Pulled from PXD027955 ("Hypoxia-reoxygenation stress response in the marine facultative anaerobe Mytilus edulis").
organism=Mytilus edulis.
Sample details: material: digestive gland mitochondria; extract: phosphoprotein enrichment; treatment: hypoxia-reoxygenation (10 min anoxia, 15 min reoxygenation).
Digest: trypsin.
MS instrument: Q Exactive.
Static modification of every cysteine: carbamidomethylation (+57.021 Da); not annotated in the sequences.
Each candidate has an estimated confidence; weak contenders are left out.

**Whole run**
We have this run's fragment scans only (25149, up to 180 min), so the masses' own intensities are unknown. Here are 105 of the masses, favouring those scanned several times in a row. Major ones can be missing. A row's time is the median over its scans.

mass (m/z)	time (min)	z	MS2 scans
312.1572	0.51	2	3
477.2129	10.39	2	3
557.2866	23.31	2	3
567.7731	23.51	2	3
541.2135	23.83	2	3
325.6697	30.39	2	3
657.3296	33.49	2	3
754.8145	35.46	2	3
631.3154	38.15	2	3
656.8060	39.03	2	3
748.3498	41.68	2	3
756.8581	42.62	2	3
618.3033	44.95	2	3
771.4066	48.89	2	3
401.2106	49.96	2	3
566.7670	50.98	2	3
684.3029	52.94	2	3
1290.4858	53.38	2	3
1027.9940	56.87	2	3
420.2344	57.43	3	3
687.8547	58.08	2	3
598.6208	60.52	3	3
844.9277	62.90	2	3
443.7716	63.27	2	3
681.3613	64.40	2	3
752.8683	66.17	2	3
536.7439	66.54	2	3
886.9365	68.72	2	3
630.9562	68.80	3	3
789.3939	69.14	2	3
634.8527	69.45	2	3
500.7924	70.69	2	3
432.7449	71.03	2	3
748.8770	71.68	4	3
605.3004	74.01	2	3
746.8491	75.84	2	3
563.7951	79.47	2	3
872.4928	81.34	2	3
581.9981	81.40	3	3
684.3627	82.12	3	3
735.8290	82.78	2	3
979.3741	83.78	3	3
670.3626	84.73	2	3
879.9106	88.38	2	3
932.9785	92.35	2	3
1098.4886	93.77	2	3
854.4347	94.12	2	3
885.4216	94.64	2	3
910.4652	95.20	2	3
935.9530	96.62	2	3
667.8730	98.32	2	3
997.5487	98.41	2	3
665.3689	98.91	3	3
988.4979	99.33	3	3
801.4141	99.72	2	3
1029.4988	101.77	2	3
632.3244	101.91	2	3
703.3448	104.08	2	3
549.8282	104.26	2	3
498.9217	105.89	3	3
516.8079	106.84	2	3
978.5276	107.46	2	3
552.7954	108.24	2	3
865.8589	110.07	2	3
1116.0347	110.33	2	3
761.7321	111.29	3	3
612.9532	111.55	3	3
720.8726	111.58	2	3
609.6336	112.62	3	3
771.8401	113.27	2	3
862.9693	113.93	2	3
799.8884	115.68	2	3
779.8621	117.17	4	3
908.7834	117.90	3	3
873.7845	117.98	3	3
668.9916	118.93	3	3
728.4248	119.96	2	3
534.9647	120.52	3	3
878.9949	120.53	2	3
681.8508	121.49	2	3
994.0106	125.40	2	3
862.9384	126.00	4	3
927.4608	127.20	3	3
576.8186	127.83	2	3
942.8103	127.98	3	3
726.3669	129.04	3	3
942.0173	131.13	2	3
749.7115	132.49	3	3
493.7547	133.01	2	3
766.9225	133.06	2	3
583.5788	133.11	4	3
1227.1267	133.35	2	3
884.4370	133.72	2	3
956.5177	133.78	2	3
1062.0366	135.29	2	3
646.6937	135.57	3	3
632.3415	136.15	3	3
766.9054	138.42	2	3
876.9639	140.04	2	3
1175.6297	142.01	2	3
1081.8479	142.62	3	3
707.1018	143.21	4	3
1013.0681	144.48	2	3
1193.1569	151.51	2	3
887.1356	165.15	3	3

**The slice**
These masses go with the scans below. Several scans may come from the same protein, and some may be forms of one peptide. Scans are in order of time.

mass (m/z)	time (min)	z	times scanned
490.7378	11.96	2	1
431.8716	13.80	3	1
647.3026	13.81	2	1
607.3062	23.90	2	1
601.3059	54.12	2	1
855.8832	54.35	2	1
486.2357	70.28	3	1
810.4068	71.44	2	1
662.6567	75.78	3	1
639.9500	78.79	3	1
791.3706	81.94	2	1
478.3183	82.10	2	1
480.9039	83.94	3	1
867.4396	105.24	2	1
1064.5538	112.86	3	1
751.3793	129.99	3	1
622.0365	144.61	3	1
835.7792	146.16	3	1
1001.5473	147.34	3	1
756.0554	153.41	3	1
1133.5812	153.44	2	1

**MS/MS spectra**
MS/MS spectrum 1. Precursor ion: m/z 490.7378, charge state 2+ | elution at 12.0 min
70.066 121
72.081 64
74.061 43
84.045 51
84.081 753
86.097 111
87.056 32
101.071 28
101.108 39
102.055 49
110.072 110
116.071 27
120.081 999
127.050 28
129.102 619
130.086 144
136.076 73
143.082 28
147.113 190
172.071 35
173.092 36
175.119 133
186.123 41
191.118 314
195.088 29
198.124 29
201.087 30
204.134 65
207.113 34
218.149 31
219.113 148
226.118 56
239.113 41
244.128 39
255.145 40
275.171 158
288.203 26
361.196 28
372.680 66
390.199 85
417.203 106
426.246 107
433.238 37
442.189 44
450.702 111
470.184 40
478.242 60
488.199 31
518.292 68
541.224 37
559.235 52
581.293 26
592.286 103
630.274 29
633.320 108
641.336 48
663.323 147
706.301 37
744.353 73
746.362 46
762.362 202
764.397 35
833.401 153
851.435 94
Marked peaks: y1 +K = 147.113 | y2 +G = 204.134 | y3 +A = 275.171 | y4 +D = 390.199 | y5 +K = 518.292 | y6 +D = 633.320 | y7 +E = 762.362 | y8 +A = 833.401 | y8++ = 417.203 | b2 +FA = 219.113 | b6 = 706.301 | y1-H2O = 129.102 | y1-NH3 = 130.086 | y2-H2O = 186.123 | y7-H2O = 744.353 | y7-H2O++ = 372.680 | a2 = 191.118 | AE-CO internal = 173.092 | AE internal = 201.087 | DK internal = 244.128 | EDKD internal = 488.199 | imm. E-H2O = 84.045 | imm. K-NH3 = 84.081 | imm. K = 101.108 | imm. E = 102.055 | imm. F = 120.081
Candidate sequences:
#1 FAEDKDAGK - 0.99
Source protein: Uncharacterized protein (MEDL_60639, A0A8S3UTK3)

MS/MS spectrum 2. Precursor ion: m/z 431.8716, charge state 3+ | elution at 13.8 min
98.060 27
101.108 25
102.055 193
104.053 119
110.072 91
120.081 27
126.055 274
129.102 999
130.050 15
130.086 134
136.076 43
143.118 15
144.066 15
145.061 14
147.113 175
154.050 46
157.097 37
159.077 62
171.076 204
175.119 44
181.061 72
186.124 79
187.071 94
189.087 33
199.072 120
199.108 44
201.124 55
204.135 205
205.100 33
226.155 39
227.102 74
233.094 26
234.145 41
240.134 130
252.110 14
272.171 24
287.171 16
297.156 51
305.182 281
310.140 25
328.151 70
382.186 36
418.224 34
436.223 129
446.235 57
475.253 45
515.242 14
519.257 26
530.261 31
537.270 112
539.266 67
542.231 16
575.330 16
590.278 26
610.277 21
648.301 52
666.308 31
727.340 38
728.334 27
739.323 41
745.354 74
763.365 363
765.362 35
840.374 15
Marked peaks: y1 +K = 147.113 | y2 +G = 204.135 | y3 +T = 305.182 | y4 +M = 436.223 | y5 +T = 537.270 | y6 +E = 666.308 | y7 +P = 763.365 | y7++ = 382.186 | y8++ +K = 446.235 | y10++ +GE = 539.266 | y1-H2O = 129.102 | y1-NH3 = 130.086 | y2-H2O = 186.124 | y3-H2O = 287.171 | y5-H2O = 519.257 | y6-H2O = 648.301 | y7-H2O = 745.354 | y10-H2O++ = 530.261 | b2-H2O = 199.072 | b7-H2O = 739.323 | b8-H2O = 840.374 | a1 = 102.055 | a2 = 189.087 | SG internal = 145.061 | TG internal = 159.077 | GE internal = 187.071 | PE-CO internal = 199.108 | TM-CO internal = 205.100 | KP internal = 226.155 | PE internal = 227.102 | TM internal = 233.094 | PET-H2O internal = 310.140 | PET internal = 328.151 | imm. K = 101.108 | imm. M = 104.053
Candidate sequences:
#1 ESGEKPETMTGK - 0.99
Source protein: HM13 (MEDL_18272, A0A8S3RFK2)

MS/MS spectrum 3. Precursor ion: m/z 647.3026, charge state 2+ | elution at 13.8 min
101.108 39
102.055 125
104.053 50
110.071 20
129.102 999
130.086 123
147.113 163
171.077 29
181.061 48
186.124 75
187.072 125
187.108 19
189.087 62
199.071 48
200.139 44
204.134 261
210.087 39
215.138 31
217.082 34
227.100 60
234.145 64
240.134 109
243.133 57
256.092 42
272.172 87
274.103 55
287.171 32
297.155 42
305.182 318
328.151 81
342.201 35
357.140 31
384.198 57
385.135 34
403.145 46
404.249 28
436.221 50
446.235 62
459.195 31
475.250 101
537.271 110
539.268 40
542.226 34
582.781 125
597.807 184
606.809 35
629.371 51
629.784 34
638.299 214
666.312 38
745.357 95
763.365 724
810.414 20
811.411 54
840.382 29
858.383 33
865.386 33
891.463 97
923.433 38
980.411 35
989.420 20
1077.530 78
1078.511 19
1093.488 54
The same neutral mass as scan 2, at another charge and at about the same time. The peaks in common include that scan's y2, y3, y4, y5, y6, y7, y8++ and y10++.
Marked peaks: y1 +K = 147.113 | y2 +G = 204.134 | y3 +T = 305.182 | y4 +M = 436.221 | y5 +T = 537.271 | y6 +E = 666.312 | y7 +P = 763.365 | y8 +K = 891.463 | y8++ = 446.235 | y10 +GE = 1077.530 | y10++ = 539.268 | y11++ +S = 582.781 | b2 +ES = 217.082 | b3 +G = 274.103 | b4 +E = 403.145 | b8 = 858.383 | b9 +M = 989.420 | y1-H2O = 129.102 | y1-NH3 = 130.086 | y2-H2O = 186.124 | y2-NH3 = 187.108 | y3-H2O = 287.171 | y7-H2O = 745.357 | b2-H2O = 199.071 | b3-H2O = 256.092 | b4-H2O = 385.135 | b8-H2O = 840.382 | a1 = 102.055 | a2 = 189.087 | precursor-H2O++ = 638.299 | GE internal = 187.072 | PE internal = 227.100 | PET internal = 328.151 | imm. K = 101.108 | imm. M = 104.053
Candidate sequences:
#1 ESGEKPETMTGK - 0.99
Source protein: HM13 (MEDL_18272, A0A8S3RFK2)

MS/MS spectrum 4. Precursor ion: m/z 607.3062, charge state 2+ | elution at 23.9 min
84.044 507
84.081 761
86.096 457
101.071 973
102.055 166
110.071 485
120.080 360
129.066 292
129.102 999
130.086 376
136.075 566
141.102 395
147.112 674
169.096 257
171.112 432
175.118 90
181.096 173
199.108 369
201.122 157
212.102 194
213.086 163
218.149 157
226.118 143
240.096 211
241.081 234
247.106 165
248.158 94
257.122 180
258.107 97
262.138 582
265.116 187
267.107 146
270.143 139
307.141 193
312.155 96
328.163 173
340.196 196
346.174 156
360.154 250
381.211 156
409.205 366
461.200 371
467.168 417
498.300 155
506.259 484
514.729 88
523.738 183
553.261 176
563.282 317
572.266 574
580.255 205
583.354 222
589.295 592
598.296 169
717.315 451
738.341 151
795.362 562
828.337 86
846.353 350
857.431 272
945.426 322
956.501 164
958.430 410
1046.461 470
Marked peaks: no ion series assigned
Candidate sequences: unknown

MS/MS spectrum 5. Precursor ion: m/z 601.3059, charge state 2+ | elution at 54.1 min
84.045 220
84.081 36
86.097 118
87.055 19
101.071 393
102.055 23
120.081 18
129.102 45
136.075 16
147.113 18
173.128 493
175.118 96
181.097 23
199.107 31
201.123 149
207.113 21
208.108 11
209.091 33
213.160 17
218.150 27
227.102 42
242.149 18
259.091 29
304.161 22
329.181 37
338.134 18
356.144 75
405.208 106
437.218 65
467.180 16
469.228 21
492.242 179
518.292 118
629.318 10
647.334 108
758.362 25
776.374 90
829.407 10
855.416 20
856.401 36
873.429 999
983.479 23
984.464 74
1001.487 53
Marked peaks: y1 +R = 175.118 | y2 +E = 304.161 | y3 +T = 405.208 | y4 +I = 518.292 | y5 +E = 647.334 | y6 +E = 776.374 | y7 +P = 873.429 | y7++ = 437.218 | y8 +Q = 1001.487 | b2 +SL = 201.123 | b3 +Q = 329.181 | y5-H2O = 629.318 | y6-H2O = 758.362 | y7-H2O = 855.416 | y7-NH3 = 856.401 | y8-H2O = 983.479 | y8-NH3 = 984.464 | y8-H2O++ = 492.242 | a2 = 173.128 | PE-CO internal = 199.107 | PE-H2O internal = 209.091 | PE internal = 227.102 | LQ internal = 242.149 | EE internal = 259.091 | PEE-H2O internal = 338.134 | PEE internal = 356.144 | PEEI internal = 469.228 | imm. E-H2O = 84.045 | imm. L/I = 86.097 | imm. Q = 101.071 | imm. E = 102.055
Candidate sequences:
#1 SLQPEEITER - 0.99
Source protein: Acyl carrier protein (MEDL_20034, A0A8S3RL78)

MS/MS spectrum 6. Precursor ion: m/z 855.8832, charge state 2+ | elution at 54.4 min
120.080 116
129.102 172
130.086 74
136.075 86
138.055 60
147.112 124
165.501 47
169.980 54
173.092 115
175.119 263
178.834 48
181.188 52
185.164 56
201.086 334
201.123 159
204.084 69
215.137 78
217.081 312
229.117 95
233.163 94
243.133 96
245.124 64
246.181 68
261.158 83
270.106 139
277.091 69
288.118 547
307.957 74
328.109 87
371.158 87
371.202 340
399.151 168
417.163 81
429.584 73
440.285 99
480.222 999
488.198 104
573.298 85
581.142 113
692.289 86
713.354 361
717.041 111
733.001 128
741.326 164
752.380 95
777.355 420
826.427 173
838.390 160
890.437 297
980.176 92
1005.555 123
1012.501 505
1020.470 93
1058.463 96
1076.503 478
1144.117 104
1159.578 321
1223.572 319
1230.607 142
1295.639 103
Marked peaks: y1 +K = 147.112 | y3 +HS = 371.202 | y5 +TT = 573.298 | y7 +GM[Oxidation] = 777.355 | y8 +L = 890.437 | y10 +GE = 1076.503 | y11 +F = 1223.572 | b2 +AE = 201.086 | b3 +S = 288.118 | b4 +E = 417.163 | b5 +A = 488.198 | b7 +FG = 692.289 | y1-H2O = 129.102 | y1-NH3 = 130.086 | y7-CH4SO = 713.354 | y10-CH4SO = 1012.501 | y11-CH4SO = 1159.578 | y12-CH4SO = 1230.607 | b3-H2O = 270.106 | b4-H2O = 399.151 | a2 = 173.092 | imm. F = 120.080
Candidate sequences:
#1 AESEAFGELGM[Oxidation]TTHSK - 0.99
Source protein: enoyl-CoA hydratase (MEDL_21747, A0A8S3RDS9)

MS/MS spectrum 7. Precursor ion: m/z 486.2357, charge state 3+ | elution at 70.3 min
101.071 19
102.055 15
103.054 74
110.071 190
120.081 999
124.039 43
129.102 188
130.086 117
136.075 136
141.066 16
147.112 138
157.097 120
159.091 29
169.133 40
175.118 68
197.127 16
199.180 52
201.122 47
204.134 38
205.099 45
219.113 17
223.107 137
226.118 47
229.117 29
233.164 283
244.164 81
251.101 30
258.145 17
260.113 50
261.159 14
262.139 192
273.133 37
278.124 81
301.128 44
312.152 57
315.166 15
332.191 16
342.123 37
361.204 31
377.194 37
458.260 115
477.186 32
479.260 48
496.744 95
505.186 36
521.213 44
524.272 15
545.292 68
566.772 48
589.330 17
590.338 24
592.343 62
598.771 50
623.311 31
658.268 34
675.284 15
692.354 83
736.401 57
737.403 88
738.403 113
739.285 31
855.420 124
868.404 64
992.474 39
Marked peaks: y1 +K = 147.112 | y2 +D = 262.139 | y3 +V = 361.204 | y4 +P = 458.260 | y5 +S = 545.292 | y6 +F = 692.354 | y7 +Y = 855.420 | y8 +H = 992.474 | y8++ = 496.744 | y10++ +GM[Oxidation] = 598.771 | b2 +FI = 261.159 | y1-H2O = 129.102 | y1-NH3 = 130.086 | y10-CH4SO++ = 566.772 | a2 = 233.164 | PV-CO internal = 169.133 | PV internal = 197.127 | HY-CO internal = 273.133 | HY internal = 301.128 | PVD internal = 312.152 | GM[Oxidation]H internal = 342.123 | GM[Oxidation]HY internal = 505.186 | imm. H = 110.071 | imm. F = 120.081 | imm. Y = 136.075
Candidate sequences:
#1 FIGM[Oxidation]HYFSPVDK - 0.99
Source protein: enoyl-CoA hydratase (MEDL_21747, A0A8S3RDS9)

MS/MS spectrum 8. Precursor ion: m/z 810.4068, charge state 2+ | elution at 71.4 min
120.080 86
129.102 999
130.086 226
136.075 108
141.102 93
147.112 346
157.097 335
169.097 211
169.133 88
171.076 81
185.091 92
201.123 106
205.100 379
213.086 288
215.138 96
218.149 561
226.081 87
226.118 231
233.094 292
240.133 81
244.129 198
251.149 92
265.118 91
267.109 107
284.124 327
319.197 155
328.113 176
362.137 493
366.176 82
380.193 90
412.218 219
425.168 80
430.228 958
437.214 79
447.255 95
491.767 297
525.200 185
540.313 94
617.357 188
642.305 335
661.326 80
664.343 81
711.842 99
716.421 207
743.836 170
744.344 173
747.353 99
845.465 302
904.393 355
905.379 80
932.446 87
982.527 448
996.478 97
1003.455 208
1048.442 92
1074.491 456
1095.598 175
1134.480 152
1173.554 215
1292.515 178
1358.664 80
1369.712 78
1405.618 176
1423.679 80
Marked peaks: y1 +K = 147.112 | y2 +A = 218.149 | y3 +T = 319.197 | y4 +Q = 447.255 | y6 +AV = 617.357 | y7 +V = 716.421 | y8 +E = 845.465 | y9 +H = 982.527 | y9++ = 491.767 | y10 +L = 1095.598 | b2 +TM = 233.094 | b3 +E = 362.137 | b4 +Y = 525.200 | b7 +LHE = 904.393 | b8 +V = 1003.455 | b9 +A = 1074.491 | b10 +V = 1173.554 | y1-H2O = 129.102 | y1-NH3 = 130.086 | y2-NH3 = 201.123 | y4-NH3 = 430.228 | y12-H2O = 1369.712 | b11-H2O++ = 642.305 | a2 = 205.100 | LH internal = 251.149 | HE internal = 267.109 | HEV internal = 366.176 | LHE internal = 380.193 | HEVA internal = 437.214 | imm. Y = 136.075
Candidate sequences:
#1 TMEYLHEVAVQTAK - 0.99
Source protein: enoyl-CoA hydratase (MEDL_21747, A0A8S3RDS9)

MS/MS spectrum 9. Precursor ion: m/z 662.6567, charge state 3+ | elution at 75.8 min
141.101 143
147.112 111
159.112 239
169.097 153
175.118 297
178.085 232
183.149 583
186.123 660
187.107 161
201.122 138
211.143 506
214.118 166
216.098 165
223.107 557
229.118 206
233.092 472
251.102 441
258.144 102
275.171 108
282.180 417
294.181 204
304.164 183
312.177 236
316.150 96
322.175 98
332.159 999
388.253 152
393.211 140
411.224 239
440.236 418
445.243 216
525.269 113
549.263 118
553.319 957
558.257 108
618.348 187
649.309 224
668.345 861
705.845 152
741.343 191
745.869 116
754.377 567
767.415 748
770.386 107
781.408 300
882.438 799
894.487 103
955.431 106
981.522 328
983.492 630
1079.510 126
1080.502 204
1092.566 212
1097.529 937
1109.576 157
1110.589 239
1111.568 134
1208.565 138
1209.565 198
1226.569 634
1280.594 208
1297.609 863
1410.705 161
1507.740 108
Marked peaks: y1 +R = 175.118 | y2 +H = 312.177 | y3 +Q = 440.236 | y4 +I = 553.319 | y5 +D = 668.345 | y6 +V = 767.415 | y7 +D = 882.438 | y8 +T = 983.492 | y9 +N = 1097.529 | y9++ = 549.263 | y10 +E = 1226.569 | y11 +A = 1297.609 | y11++ = 649.309 | y12 +L = 1410.705 | y12++ = 705.845 | y13 +P = 1507.740 | y13++ = 754.377 | b2 +YS = 251.102 | y9-H2O = 1079.510 | y9-NH3 = 1080.502 | y10-H2O = 1208.565 | y11-NH3 = 1280.594 | y13-NH3++ = 745.869 | b2-H2O = 233.092 | b3-H2O = 332.159 | b5-H2O = 558.257 | a2 = 223.107 | a3 = 322.175 | SV-CO internal = 159.112 | SV-H2O internal = 169.097 | PL-CO internal = 183.149 | SV internal = 187.107 | VE-CO internal = 201.122 | PL internal = 211.143 | NT internal = 216.098 | VE internal = 229.118 | PLA internal = 282.180 | SVE internal = 316.150 | EPLA internal = 411.224 | y10-H2O iso1 = 1209.565
Candidate sequences:
#1 YSVEPLAENTDVDIQHR - 0.99
Source protein: enoyl-CoA hydratase (MEDL_21747, A0A8S3RDS9)

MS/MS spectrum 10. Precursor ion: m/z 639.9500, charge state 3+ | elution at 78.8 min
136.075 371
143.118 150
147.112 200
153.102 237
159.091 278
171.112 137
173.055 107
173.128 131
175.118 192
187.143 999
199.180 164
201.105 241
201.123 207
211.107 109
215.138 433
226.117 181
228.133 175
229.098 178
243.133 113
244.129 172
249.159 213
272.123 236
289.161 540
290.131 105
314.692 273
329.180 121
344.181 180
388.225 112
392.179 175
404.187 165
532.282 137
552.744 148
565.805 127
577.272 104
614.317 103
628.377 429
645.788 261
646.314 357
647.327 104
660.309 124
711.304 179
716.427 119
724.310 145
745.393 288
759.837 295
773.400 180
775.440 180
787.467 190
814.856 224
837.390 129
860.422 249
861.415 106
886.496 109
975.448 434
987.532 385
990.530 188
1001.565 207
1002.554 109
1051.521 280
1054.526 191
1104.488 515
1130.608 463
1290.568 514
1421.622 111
Marked peaks: y1 +R = 175.118 | y3 +GG = 289.161 | y4 +D = 404.187 | y5 +K = 532.282 | y7 +VN = 745.393 | y8 +D = 860.422 | y9 +D = 975.448 | y10 +E = 1104.488 | y10++ = 552.744 | y11 +W = 1290.568 | y11++ = 645.788 | y12++ +M = 711.304 | y13++ +P = 759.837 | b2 +DG = 173.055 | b3 +V = 272.123 | y14-H2O++ = 814.856 | a3 = 244.129 | imm. W = 159.091
Candidate sequences:
#1 DGVQPMWEDDVNKDGGR - 0.99
Source protein: EIF4E (MEDL_13119, A0A8S3QVG6)

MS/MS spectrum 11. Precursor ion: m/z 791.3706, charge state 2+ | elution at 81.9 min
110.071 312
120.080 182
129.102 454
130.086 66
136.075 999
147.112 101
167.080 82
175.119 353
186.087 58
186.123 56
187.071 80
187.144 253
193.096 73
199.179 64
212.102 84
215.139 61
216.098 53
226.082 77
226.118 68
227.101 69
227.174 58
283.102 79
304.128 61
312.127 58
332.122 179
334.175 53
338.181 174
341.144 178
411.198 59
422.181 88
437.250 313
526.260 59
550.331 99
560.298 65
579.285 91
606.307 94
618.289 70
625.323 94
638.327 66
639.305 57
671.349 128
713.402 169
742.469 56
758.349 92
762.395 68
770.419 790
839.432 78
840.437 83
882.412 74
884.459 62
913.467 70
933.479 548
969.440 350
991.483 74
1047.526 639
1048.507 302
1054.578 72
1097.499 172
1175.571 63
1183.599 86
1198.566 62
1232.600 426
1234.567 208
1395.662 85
Marked peaks: y1 +R = 175.119 | y2 +Y = 338.181 | y3 +V = 437.250 | y4 +I = 550.331 | y5 +Y = 713.402 | y6 +G = 770.419 | y7 +Y = 933.479 | y8 +N = 1047.526 | y9 +Q = 1175.571 | y10 +G = 1232.600 | y11 +Y = 1395.662 | b2 +EG = 187.071 | b3-H2O = 332.122 | GQ internal = 186.087 | GYI internal = 334.175 | imm. Y = 136.075
Candidate sequences:
#1 EGYGQNYGYIVYR - 0.99
Source protein: Beta-galactosidase (MEDL_32313, A0A8S3SJ92)

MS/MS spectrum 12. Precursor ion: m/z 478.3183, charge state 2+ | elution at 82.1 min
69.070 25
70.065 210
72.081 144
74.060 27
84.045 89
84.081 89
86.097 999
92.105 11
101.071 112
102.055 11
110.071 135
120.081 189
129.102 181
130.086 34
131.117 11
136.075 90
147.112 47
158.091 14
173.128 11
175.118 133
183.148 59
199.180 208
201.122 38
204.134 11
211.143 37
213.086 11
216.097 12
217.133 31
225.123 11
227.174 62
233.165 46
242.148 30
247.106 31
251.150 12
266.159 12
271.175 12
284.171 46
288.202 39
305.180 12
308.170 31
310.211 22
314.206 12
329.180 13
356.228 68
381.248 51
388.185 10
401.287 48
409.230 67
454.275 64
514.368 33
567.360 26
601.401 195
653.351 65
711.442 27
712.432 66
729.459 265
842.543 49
Marked peaks: y1 +R = 175.118 | y2 +L = 288.202 | y3 +L = 401.287 | y4 +I = 514.368 | y5 +S = 601.401 | y6 +Q = 729.459 | y7 +L = 842.543 | b2 +IL = 227.174 | y1-NH3 = 158.091 | y2-NH3 = 271.175 | y6-NH3 = 712.432 | y6-H2O++ = 356.228 | a2 = 199.180 | SI-CO internal = 173.128 | SI internal = 201.122 | QS internal = 216.097 | LQ internal = 242.148 | SIL internal = 314.206 | LQS internal = 329.180 | imm. Q-NH3 = 84.045 | imm. L/I = 86.097 | imm. Q = 101.071
Candidate sequences:
#1 ILQSILLR - 0.99
Source protein: MLYCD (MEDL_38634, A0A8S3T4U9)

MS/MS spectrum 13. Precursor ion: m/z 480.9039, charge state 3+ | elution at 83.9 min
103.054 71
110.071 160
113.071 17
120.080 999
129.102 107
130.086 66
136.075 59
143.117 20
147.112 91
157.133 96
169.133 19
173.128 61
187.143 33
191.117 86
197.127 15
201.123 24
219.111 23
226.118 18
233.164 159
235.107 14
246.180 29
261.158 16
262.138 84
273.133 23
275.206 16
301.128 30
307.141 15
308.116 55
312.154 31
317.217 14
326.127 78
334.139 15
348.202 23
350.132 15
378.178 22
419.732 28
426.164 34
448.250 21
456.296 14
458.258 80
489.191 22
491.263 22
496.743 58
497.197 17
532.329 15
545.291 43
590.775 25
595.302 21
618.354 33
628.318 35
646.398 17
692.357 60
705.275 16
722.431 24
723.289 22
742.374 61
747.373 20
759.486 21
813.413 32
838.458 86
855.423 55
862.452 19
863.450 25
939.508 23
Relative to scan 7, the neutral mass is about 16.00 Da lighter. Shared peaks include that scan's b2, y1, y2, y4, y5, y6, y7 and y8++. Shifted by that mass, divided by the ion's charge: that scan's y10++ to 590.775.
Marked peaks: y1 +K = 147.112 | y2 +D = 262.138 | y4 +PV = 458.258 | y5 +S = 545.291 | y6 +F = 692.357 | y7 +Y = 855.423 | y8++ +H = 496.743 | y10++ +GM = 590.775 | b2 +FI = 261.158 | y1-H2O = 129.102 | y1-NH3 = 130.086 | a2 = 233.164 | PV-CO internal = 169.133 | PV internal = 197.127 | FS internal = 235.107 | HY-CO internal = 273.133 | HY internal = 301.128 | PVD internal = 312.154 | GMH internal = 326.127 | GMHY internal = 489.191 | imm. H = 110.071 | imm. F = 120.080 | imm. Y = 136.075
Candidate sequences:
#1 FIGMHYFSPVDK - 0.99
Source protein: enoyl-CoA hydratase (MEDL_21747, A0A8S3RDS9)

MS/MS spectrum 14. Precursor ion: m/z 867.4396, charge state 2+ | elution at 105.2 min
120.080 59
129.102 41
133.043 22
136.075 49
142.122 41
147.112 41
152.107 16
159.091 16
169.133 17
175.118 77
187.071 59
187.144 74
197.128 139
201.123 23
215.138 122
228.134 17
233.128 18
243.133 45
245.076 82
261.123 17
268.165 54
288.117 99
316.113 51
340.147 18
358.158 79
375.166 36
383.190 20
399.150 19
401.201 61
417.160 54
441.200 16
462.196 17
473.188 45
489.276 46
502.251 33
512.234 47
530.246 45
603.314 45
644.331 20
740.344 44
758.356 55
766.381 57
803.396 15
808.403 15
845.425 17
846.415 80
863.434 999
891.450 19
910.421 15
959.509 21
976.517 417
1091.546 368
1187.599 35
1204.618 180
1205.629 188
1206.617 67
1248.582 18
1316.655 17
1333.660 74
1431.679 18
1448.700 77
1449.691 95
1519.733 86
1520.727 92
Marked peaks: no ion series assigned
Candidate sequences: unknown

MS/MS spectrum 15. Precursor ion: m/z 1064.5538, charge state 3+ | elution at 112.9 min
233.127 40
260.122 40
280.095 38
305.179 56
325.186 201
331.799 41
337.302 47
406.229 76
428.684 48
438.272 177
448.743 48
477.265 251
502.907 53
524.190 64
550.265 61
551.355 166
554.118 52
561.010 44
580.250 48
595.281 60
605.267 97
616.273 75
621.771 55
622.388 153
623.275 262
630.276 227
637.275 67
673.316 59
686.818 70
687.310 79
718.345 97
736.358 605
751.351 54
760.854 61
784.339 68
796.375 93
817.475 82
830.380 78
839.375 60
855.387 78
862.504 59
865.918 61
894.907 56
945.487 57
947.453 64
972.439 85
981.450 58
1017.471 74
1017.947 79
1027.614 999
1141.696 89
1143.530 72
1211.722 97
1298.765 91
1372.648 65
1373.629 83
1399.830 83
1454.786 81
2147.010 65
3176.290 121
Marked peaks: y3 +ASK = 305.179 | y4 +T = 406.229 | y5 +A = 477.265 | y8 +NLI = 817.475 | y10 +PI = 1027.614 | y12 +AL = 1211.722 | y13 +S = 1298.765 | y14 +T = 1399.830 | b5 = 623.275 | b6 +I = 736.358 | b9++ +PEH = 550.265 | b10++ +C = 630.276 | b11 +I = 1372.648 | b11++ = 686.818 | b14++ +FAS = 839.375 | b5-H2O = 605.267 | b6-H2O = 718.345 | b10-NH3++ = 621.771 | b12-H2O++ = 751.351 | b14-H2O++ = 830.380 | b17-H2O++ = 981.450 | b19-NH3 = 2147.010 | a5 = 595.281 | TSA internal = 260.122 | PIN internal = 325.186 | LPIN internal = 438.272 | PEHC internal = 524.190 | PINLI internal = 551.355 | PINLIA internal = 622.388 | PEHCI internal = 637.275 | PEHCIF internal = 784.339
Candidate sequences:
#1 EVEQHIPEHCIFASNTSALPINLIATASK at M+1 - 0.85
Source protein: enoyl-CoA hydratase (MEDL_21747, A0A8S3RDS9)

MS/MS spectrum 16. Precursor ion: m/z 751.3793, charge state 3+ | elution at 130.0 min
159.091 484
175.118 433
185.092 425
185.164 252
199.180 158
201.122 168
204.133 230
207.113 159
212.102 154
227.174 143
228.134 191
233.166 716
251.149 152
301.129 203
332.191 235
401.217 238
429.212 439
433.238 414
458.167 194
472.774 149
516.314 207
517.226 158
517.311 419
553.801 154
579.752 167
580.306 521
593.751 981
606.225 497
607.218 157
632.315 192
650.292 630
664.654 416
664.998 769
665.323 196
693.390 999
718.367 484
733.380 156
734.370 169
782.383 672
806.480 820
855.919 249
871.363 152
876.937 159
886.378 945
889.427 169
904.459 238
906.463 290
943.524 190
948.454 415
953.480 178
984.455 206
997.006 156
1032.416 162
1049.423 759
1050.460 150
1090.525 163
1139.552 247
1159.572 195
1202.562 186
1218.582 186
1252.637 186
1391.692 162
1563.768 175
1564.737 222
Marked peaks: y2 +GK = 204.133 | y3 +Q = 332.191 | y4 +T = 433.238 | y5 +F = 580.306 | y6 +I = 693.390 | y7 +L = 806.480 | y8 +H = 943.524 | y9++ +Y = 553.801 | y13 = 1563.768 | y13++ = 782.383 | y14++ +F = 855.919 | y17+++ +PPS = 664.654 | a2 = 233.166 | PPSF internal = 429.212 | PNMD internal = 458.167
Candidate sequences:
#1 FIPPSFPNMDYHLIFTQGK - 0.99
Source protein: HM13 (MEDL_18272, A0A8S3RFK2)

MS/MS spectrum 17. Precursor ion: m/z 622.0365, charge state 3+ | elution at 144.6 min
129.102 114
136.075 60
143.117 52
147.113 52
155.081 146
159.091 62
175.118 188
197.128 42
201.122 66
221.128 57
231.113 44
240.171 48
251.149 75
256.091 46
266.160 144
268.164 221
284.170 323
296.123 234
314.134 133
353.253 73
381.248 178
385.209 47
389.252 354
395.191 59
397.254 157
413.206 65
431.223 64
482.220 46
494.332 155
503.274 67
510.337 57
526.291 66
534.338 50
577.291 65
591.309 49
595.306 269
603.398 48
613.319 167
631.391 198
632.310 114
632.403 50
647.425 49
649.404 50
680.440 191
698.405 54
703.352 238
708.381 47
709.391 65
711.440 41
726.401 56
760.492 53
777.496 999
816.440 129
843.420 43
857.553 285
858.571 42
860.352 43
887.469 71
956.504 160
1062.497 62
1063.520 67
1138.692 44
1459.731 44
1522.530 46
Marked peaks: y1 +K = 147.113 | y2 +H = 284.170 | y3 +L = 397.254 | y4 +I = 510.337 | y6 +GI = 680.440 | y7 +P = 777.496 | y7++ = 389.252 | y10 +FTL = 1138.692 | b5 = 526.291 | b6 +S = 613.319 | b7 +I = 726.401 | y1-H2O = 129.102 | y2-H2O = 266.160 | b6-H2O = 595.306 | b7-H2O = 708.381 | b9-H2O = 956.504 | a7 = 698.405 | LPG internal = 268.164 | PDT-H2O internal = 296.123 | PDT internal = 314.134 | LPGI internal = 381.248 | PGIIL internal = 494.332 | PGIILH internal = 631.391
Candidate sequences:
#1 LPDTVSIFTLPGIILHK - 0.99
Source protein: cyclin-dependent kinase (MEDL_13198, A0A8S3QS04)

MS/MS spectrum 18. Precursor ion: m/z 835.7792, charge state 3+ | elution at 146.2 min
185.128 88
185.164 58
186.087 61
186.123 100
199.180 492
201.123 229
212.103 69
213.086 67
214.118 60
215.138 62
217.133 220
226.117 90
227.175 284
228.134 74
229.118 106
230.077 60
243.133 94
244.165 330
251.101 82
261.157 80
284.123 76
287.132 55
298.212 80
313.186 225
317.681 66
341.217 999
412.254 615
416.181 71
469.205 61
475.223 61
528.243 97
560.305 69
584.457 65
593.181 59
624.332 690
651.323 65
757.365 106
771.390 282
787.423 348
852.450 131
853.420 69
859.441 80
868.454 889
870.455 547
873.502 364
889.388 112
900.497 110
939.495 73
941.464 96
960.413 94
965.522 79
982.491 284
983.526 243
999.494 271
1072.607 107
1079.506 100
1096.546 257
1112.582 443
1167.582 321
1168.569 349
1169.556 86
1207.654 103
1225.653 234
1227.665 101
Marked peaks: y2 +PK = 244.165 | y3 +P = 341.217 | y4 +A = 412.254 | y6 +PD = 624.332 | y8 +PF = 868.454 | y9 +N = 982.491 | y10 +N = 1096.546 | y11 +A = 1167.582 | b2 +LL = 227.175 | b7 = 771.390 | b8 +V = 870.455 | b9 +L = 983.526 | b10 +E = 1112.582 | b11 +L = 1225.653 | y10-NH3 = 1079.506 | b8-H2O = 852.450 | b8-NH3 = 853.420 | b9-H2O = 965.522 | b11-H2O = 1207.654 | a2 = 199.180 | IA internal = 185.128 | GQ internal = 186.087 | EV-CO internal = 201.123 | NP internal = 212.103 | PD internal = 213.086 | LT internal = 215.138 | EV internal = 229.118 | LE internal = 243.133 | PDA internal = 284.123 | TGQ internal = 287.132 | LIA internal = 298.212 | PFPDA internal = 528.243
Candidate sequences:
#1 LLTGQEEVLELIANNPFPDAPPK - 0.99
Source protein: Lipase maturation factor (MEDL_9336, A0A8S3QCE1)

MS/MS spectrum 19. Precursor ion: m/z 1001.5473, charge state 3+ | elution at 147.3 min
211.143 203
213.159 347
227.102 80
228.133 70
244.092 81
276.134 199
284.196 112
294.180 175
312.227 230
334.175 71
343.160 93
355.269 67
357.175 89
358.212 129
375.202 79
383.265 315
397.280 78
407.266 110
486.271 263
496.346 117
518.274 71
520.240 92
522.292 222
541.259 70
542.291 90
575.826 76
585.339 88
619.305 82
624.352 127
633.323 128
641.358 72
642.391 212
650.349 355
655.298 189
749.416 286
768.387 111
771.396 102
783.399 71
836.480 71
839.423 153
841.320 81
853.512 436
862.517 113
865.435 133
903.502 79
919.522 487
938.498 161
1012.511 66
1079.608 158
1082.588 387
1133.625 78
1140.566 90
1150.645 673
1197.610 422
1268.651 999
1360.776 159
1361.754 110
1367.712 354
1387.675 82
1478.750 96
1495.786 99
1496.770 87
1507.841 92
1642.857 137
Marked peaks: y2 +FK = 294.180 | y3 +L = 407.266 | y4 +D = 522.292 | y5 +Q = 650.349 | y6 +V = 749.416 | y8 +GL = 919.522 | y9 +Y = 1082.588 | y10 +D = 1197.610 | y11 +A = 1268.651 | y12 +V = 1367.712 | y13 +Q = 1495.786 | y14 +F = 1642.857 | b2 +VI = 213.159 | b3 +V = 312.227 | b4 +A = 383.265 | b5 +I = 496.346 | b8 +NKD = 853.512 | b10 +PE = 1079.608 | b11 +A = 1150.645 | b11++ = 575.826 | b12++ +P = 624.352 | b13 +I = 1360.776 | b14 +F = 1507.841 | b17++ +QVA = 903.502 | y5-NH3 = 633.323 | y13-NH3 = 1478.750 | b8-NH3 = 836.480 | b11-NH3 = 1133.625 | a4 = 355.269 | PI internal = 211.143 | PE internal = 227.102 | IN internal = 228.133 | QD internal = 244.092 | FQ internal = 276.134 | IVA internal = 284.196 | YGL internal = 334.175 | VQD internal = 343.160 | QDL internal = 357.175 | PIF internal = 358.212 | FQV internal = 375.202 | IVAI internal = 397.280 | PIFQ internal = 486.271 | PIFQV internal = 585.339
Candidate sequences:
#1 VIVAINKDPEAPIFQVADYGLVQDLFK - 0.99
Source protein: Electron transfer flavoprotein subunit alpha (MEDL_4567, A0A8S3Q4T4)

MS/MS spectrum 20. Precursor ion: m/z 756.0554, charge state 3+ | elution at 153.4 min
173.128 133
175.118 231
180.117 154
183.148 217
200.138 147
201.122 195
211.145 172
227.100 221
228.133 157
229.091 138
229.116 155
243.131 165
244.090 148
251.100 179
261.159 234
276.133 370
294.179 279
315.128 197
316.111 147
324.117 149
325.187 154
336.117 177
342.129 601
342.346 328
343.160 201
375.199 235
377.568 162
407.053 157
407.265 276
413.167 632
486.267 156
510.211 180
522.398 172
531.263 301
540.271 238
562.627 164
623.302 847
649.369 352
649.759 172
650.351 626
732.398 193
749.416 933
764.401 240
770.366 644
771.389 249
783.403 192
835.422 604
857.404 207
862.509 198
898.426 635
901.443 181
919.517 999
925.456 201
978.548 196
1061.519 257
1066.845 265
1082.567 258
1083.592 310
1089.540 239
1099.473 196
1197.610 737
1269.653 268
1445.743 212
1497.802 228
Marked peaks: y2 +FK = 294.179 | y3 +L = 407.265 | y5 +QD = 650.351 | y6 +V = 749.416 | y7 +L = 862.509 | y8 +G = 919.517 | y9 +Y = 1082.567 | y10 +D = 1197.610 | b3 +DPE = 342.129 | b4 +A = 413.167 | b5 +P = 510.211 | b6 +I = 623.302 | b7 +F = 770.366 | b8 +Q = 898.426 | y6-NH3 = 732.398 | b3-H2O = 324.117 | PI-CO internal = 183.148 | QV-CO internal = 200.138 | DL-CO internal = 201.122 | PI internal = 211.145 | PE internal = 227.100 | QV internal = 228.133 | DL internal = 229.116 | QD internal = 244.090 | IF internal = 261.159 | FQ internal = 276.133 | DYG internal = 336.117 | VQD internal = 343.160 | FQV internal = 375.199 | PIFQ internal = 486.267
Candidate sequences:
#1 DPEAPIFQVADYGLVQDLFK at M+1 - 0.99
Source protein: Electron transfer flavoprotein subunit alpha (MEDL_4567, A0A8S3Q4T4)

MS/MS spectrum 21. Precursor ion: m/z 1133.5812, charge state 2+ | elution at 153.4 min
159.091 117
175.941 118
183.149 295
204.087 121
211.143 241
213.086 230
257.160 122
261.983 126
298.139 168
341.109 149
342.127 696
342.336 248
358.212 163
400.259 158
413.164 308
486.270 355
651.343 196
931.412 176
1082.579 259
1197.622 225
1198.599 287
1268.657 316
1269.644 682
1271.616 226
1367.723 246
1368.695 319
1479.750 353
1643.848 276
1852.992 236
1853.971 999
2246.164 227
Marked peaks: y9 = 1082.579 | y10 +D = 1197.622 | y11 +A = 1268.657 | y12 +V = 1367.723 | y16 = 1852.992 | b2 +DP = 213.086 | b3 +E = 342.127 | b4 +A = 413.164 | PEA internal = 298.139 | PIF internal = 358.212 | PIFQ internal = 486.270
Candidate sequences:
#1 DPEAPIFQVADYGLVQDLFK at M+1 - 0.55
#2 DPEAPIFQVADYGLVQ[Deamidated]DLFK - 0.25
#3 DPEAPIFQ[Deamidated]VADYGLVQDLFK - 0.05
The extra dalton could be deamidation or an isotope peak.
Source protein: Electron transfer flavoprotein subunit alpha (MEDL_4567, A0A8S3Q4T4)

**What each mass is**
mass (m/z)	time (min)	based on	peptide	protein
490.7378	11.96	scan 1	FAEDKDAGK	Uncharacterized protein (A0A8S3UTK3)
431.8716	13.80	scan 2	ESGEKPETMTGK	HM13 (A0A8S3RFK2)
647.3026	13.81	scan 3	ESGEKPETMTGK	HM13 (A0A8S3RFK2)
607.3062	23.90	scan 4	unknown	-
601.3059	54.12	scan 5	SLQPEEITER	Acyl carrier protein (A0A8S3RL78)
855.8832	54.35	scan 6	AESEAFGELGM[Oxidation]TTHSK	enoyl-CoA hydratase (A0A8S3RDS9)
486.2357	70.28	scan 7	FIGM[Oxidation]HYFSPVDK	enoyl-CoA hydratase (A0A8S3RDS9)
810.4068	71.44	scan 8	TMEYLHEVAVQTAK	enoyl-CoA hydratase (A0A8S3RDS9)
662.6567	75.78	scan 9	YSVEPLAENTDVDIQHR	enoyl-CoA hydratase (A0A8S3RDS9)
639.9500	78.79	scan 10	DGVQPMWEDDVNKDGGR	EIF4E (A0A8S3QVG6)
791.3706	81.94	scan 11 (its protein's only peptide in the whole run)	EGYGQNYGYIVYR	Beta-galactosidase (A0A8S3SJ92) (rests on one peptide)
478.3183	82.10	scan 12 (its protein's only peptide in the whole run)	ILQSILLR	MLYCD (A0A8S3T4U9) (rests on one peptide)
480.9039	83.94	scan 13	FIGMHYFSPVDK	enoyl-CoA hydratase (A0A8S3RDS9)
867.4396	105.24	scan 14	unknown	-
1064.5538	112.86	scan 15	EVEQHIPEHCIFASNTSALPINLIATASK at M+1	enoyl-CoA hydratase (A0A8S3RDS9)
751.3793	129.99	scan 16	FIPPSFPNMDYHLIFTQGK	HM13 (A0A8S3RFK2)
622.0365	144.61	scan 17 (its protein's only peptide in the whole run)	LPDTVSIFTLPGIILHK	cyclin-dependent kinase (A0A8S3QS04) (rests on one peptide)
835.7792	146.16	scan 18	LLTGQEEVLELIANNPFPDAPPK	Lipase maturation factor (A0A8S3QCE1)
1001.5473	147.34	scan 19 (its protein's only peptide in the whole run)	VIVAINKDPEAPIFQVADYGLVQDLFK	Electron transfer flavoprotein subunit alpha (A0A8S3Q4T4) (rests on one peptide)
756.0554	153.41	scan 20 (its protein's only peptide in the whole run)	DPEAPIFQVADYGLVQDLFK at M+1	Electron transfer flavoprotein subunit alpha (A0A8S3Q4T4) (rests on one peptide)
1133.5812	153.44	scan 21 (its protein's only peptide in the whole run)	DPEAPIFQVADYGLVQDLFK at M+1 (uncertain)	Electron transfer flavoprotein subunit alpha (A0A8S3Q4T4) (rests on one peptide)

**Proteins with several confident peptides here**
- Scans 2, 3 and 16: 2 peptides of HM13 (MEDL_18272, A0A8S3RFK2). These scans cover residues 64-75 and 130-148 of its 373 residues.
- Scans 6, 7, 8, 9, 13 and 15: 5 peptides of enoyl-CoA hydratase (MEDL_21747, A0A8S3RDS9). These scans cover residues 235-248, 323-338, 462-490, 495-506 and 618-634 of its 722 residues.
- Scans 19, 20 and 21: 2 peptides of Electron transfer flavoprotein subunit alpha (MEDL_4567, A0A8S3Q4T4). These scans cover residues 281-307 of its 319 residues.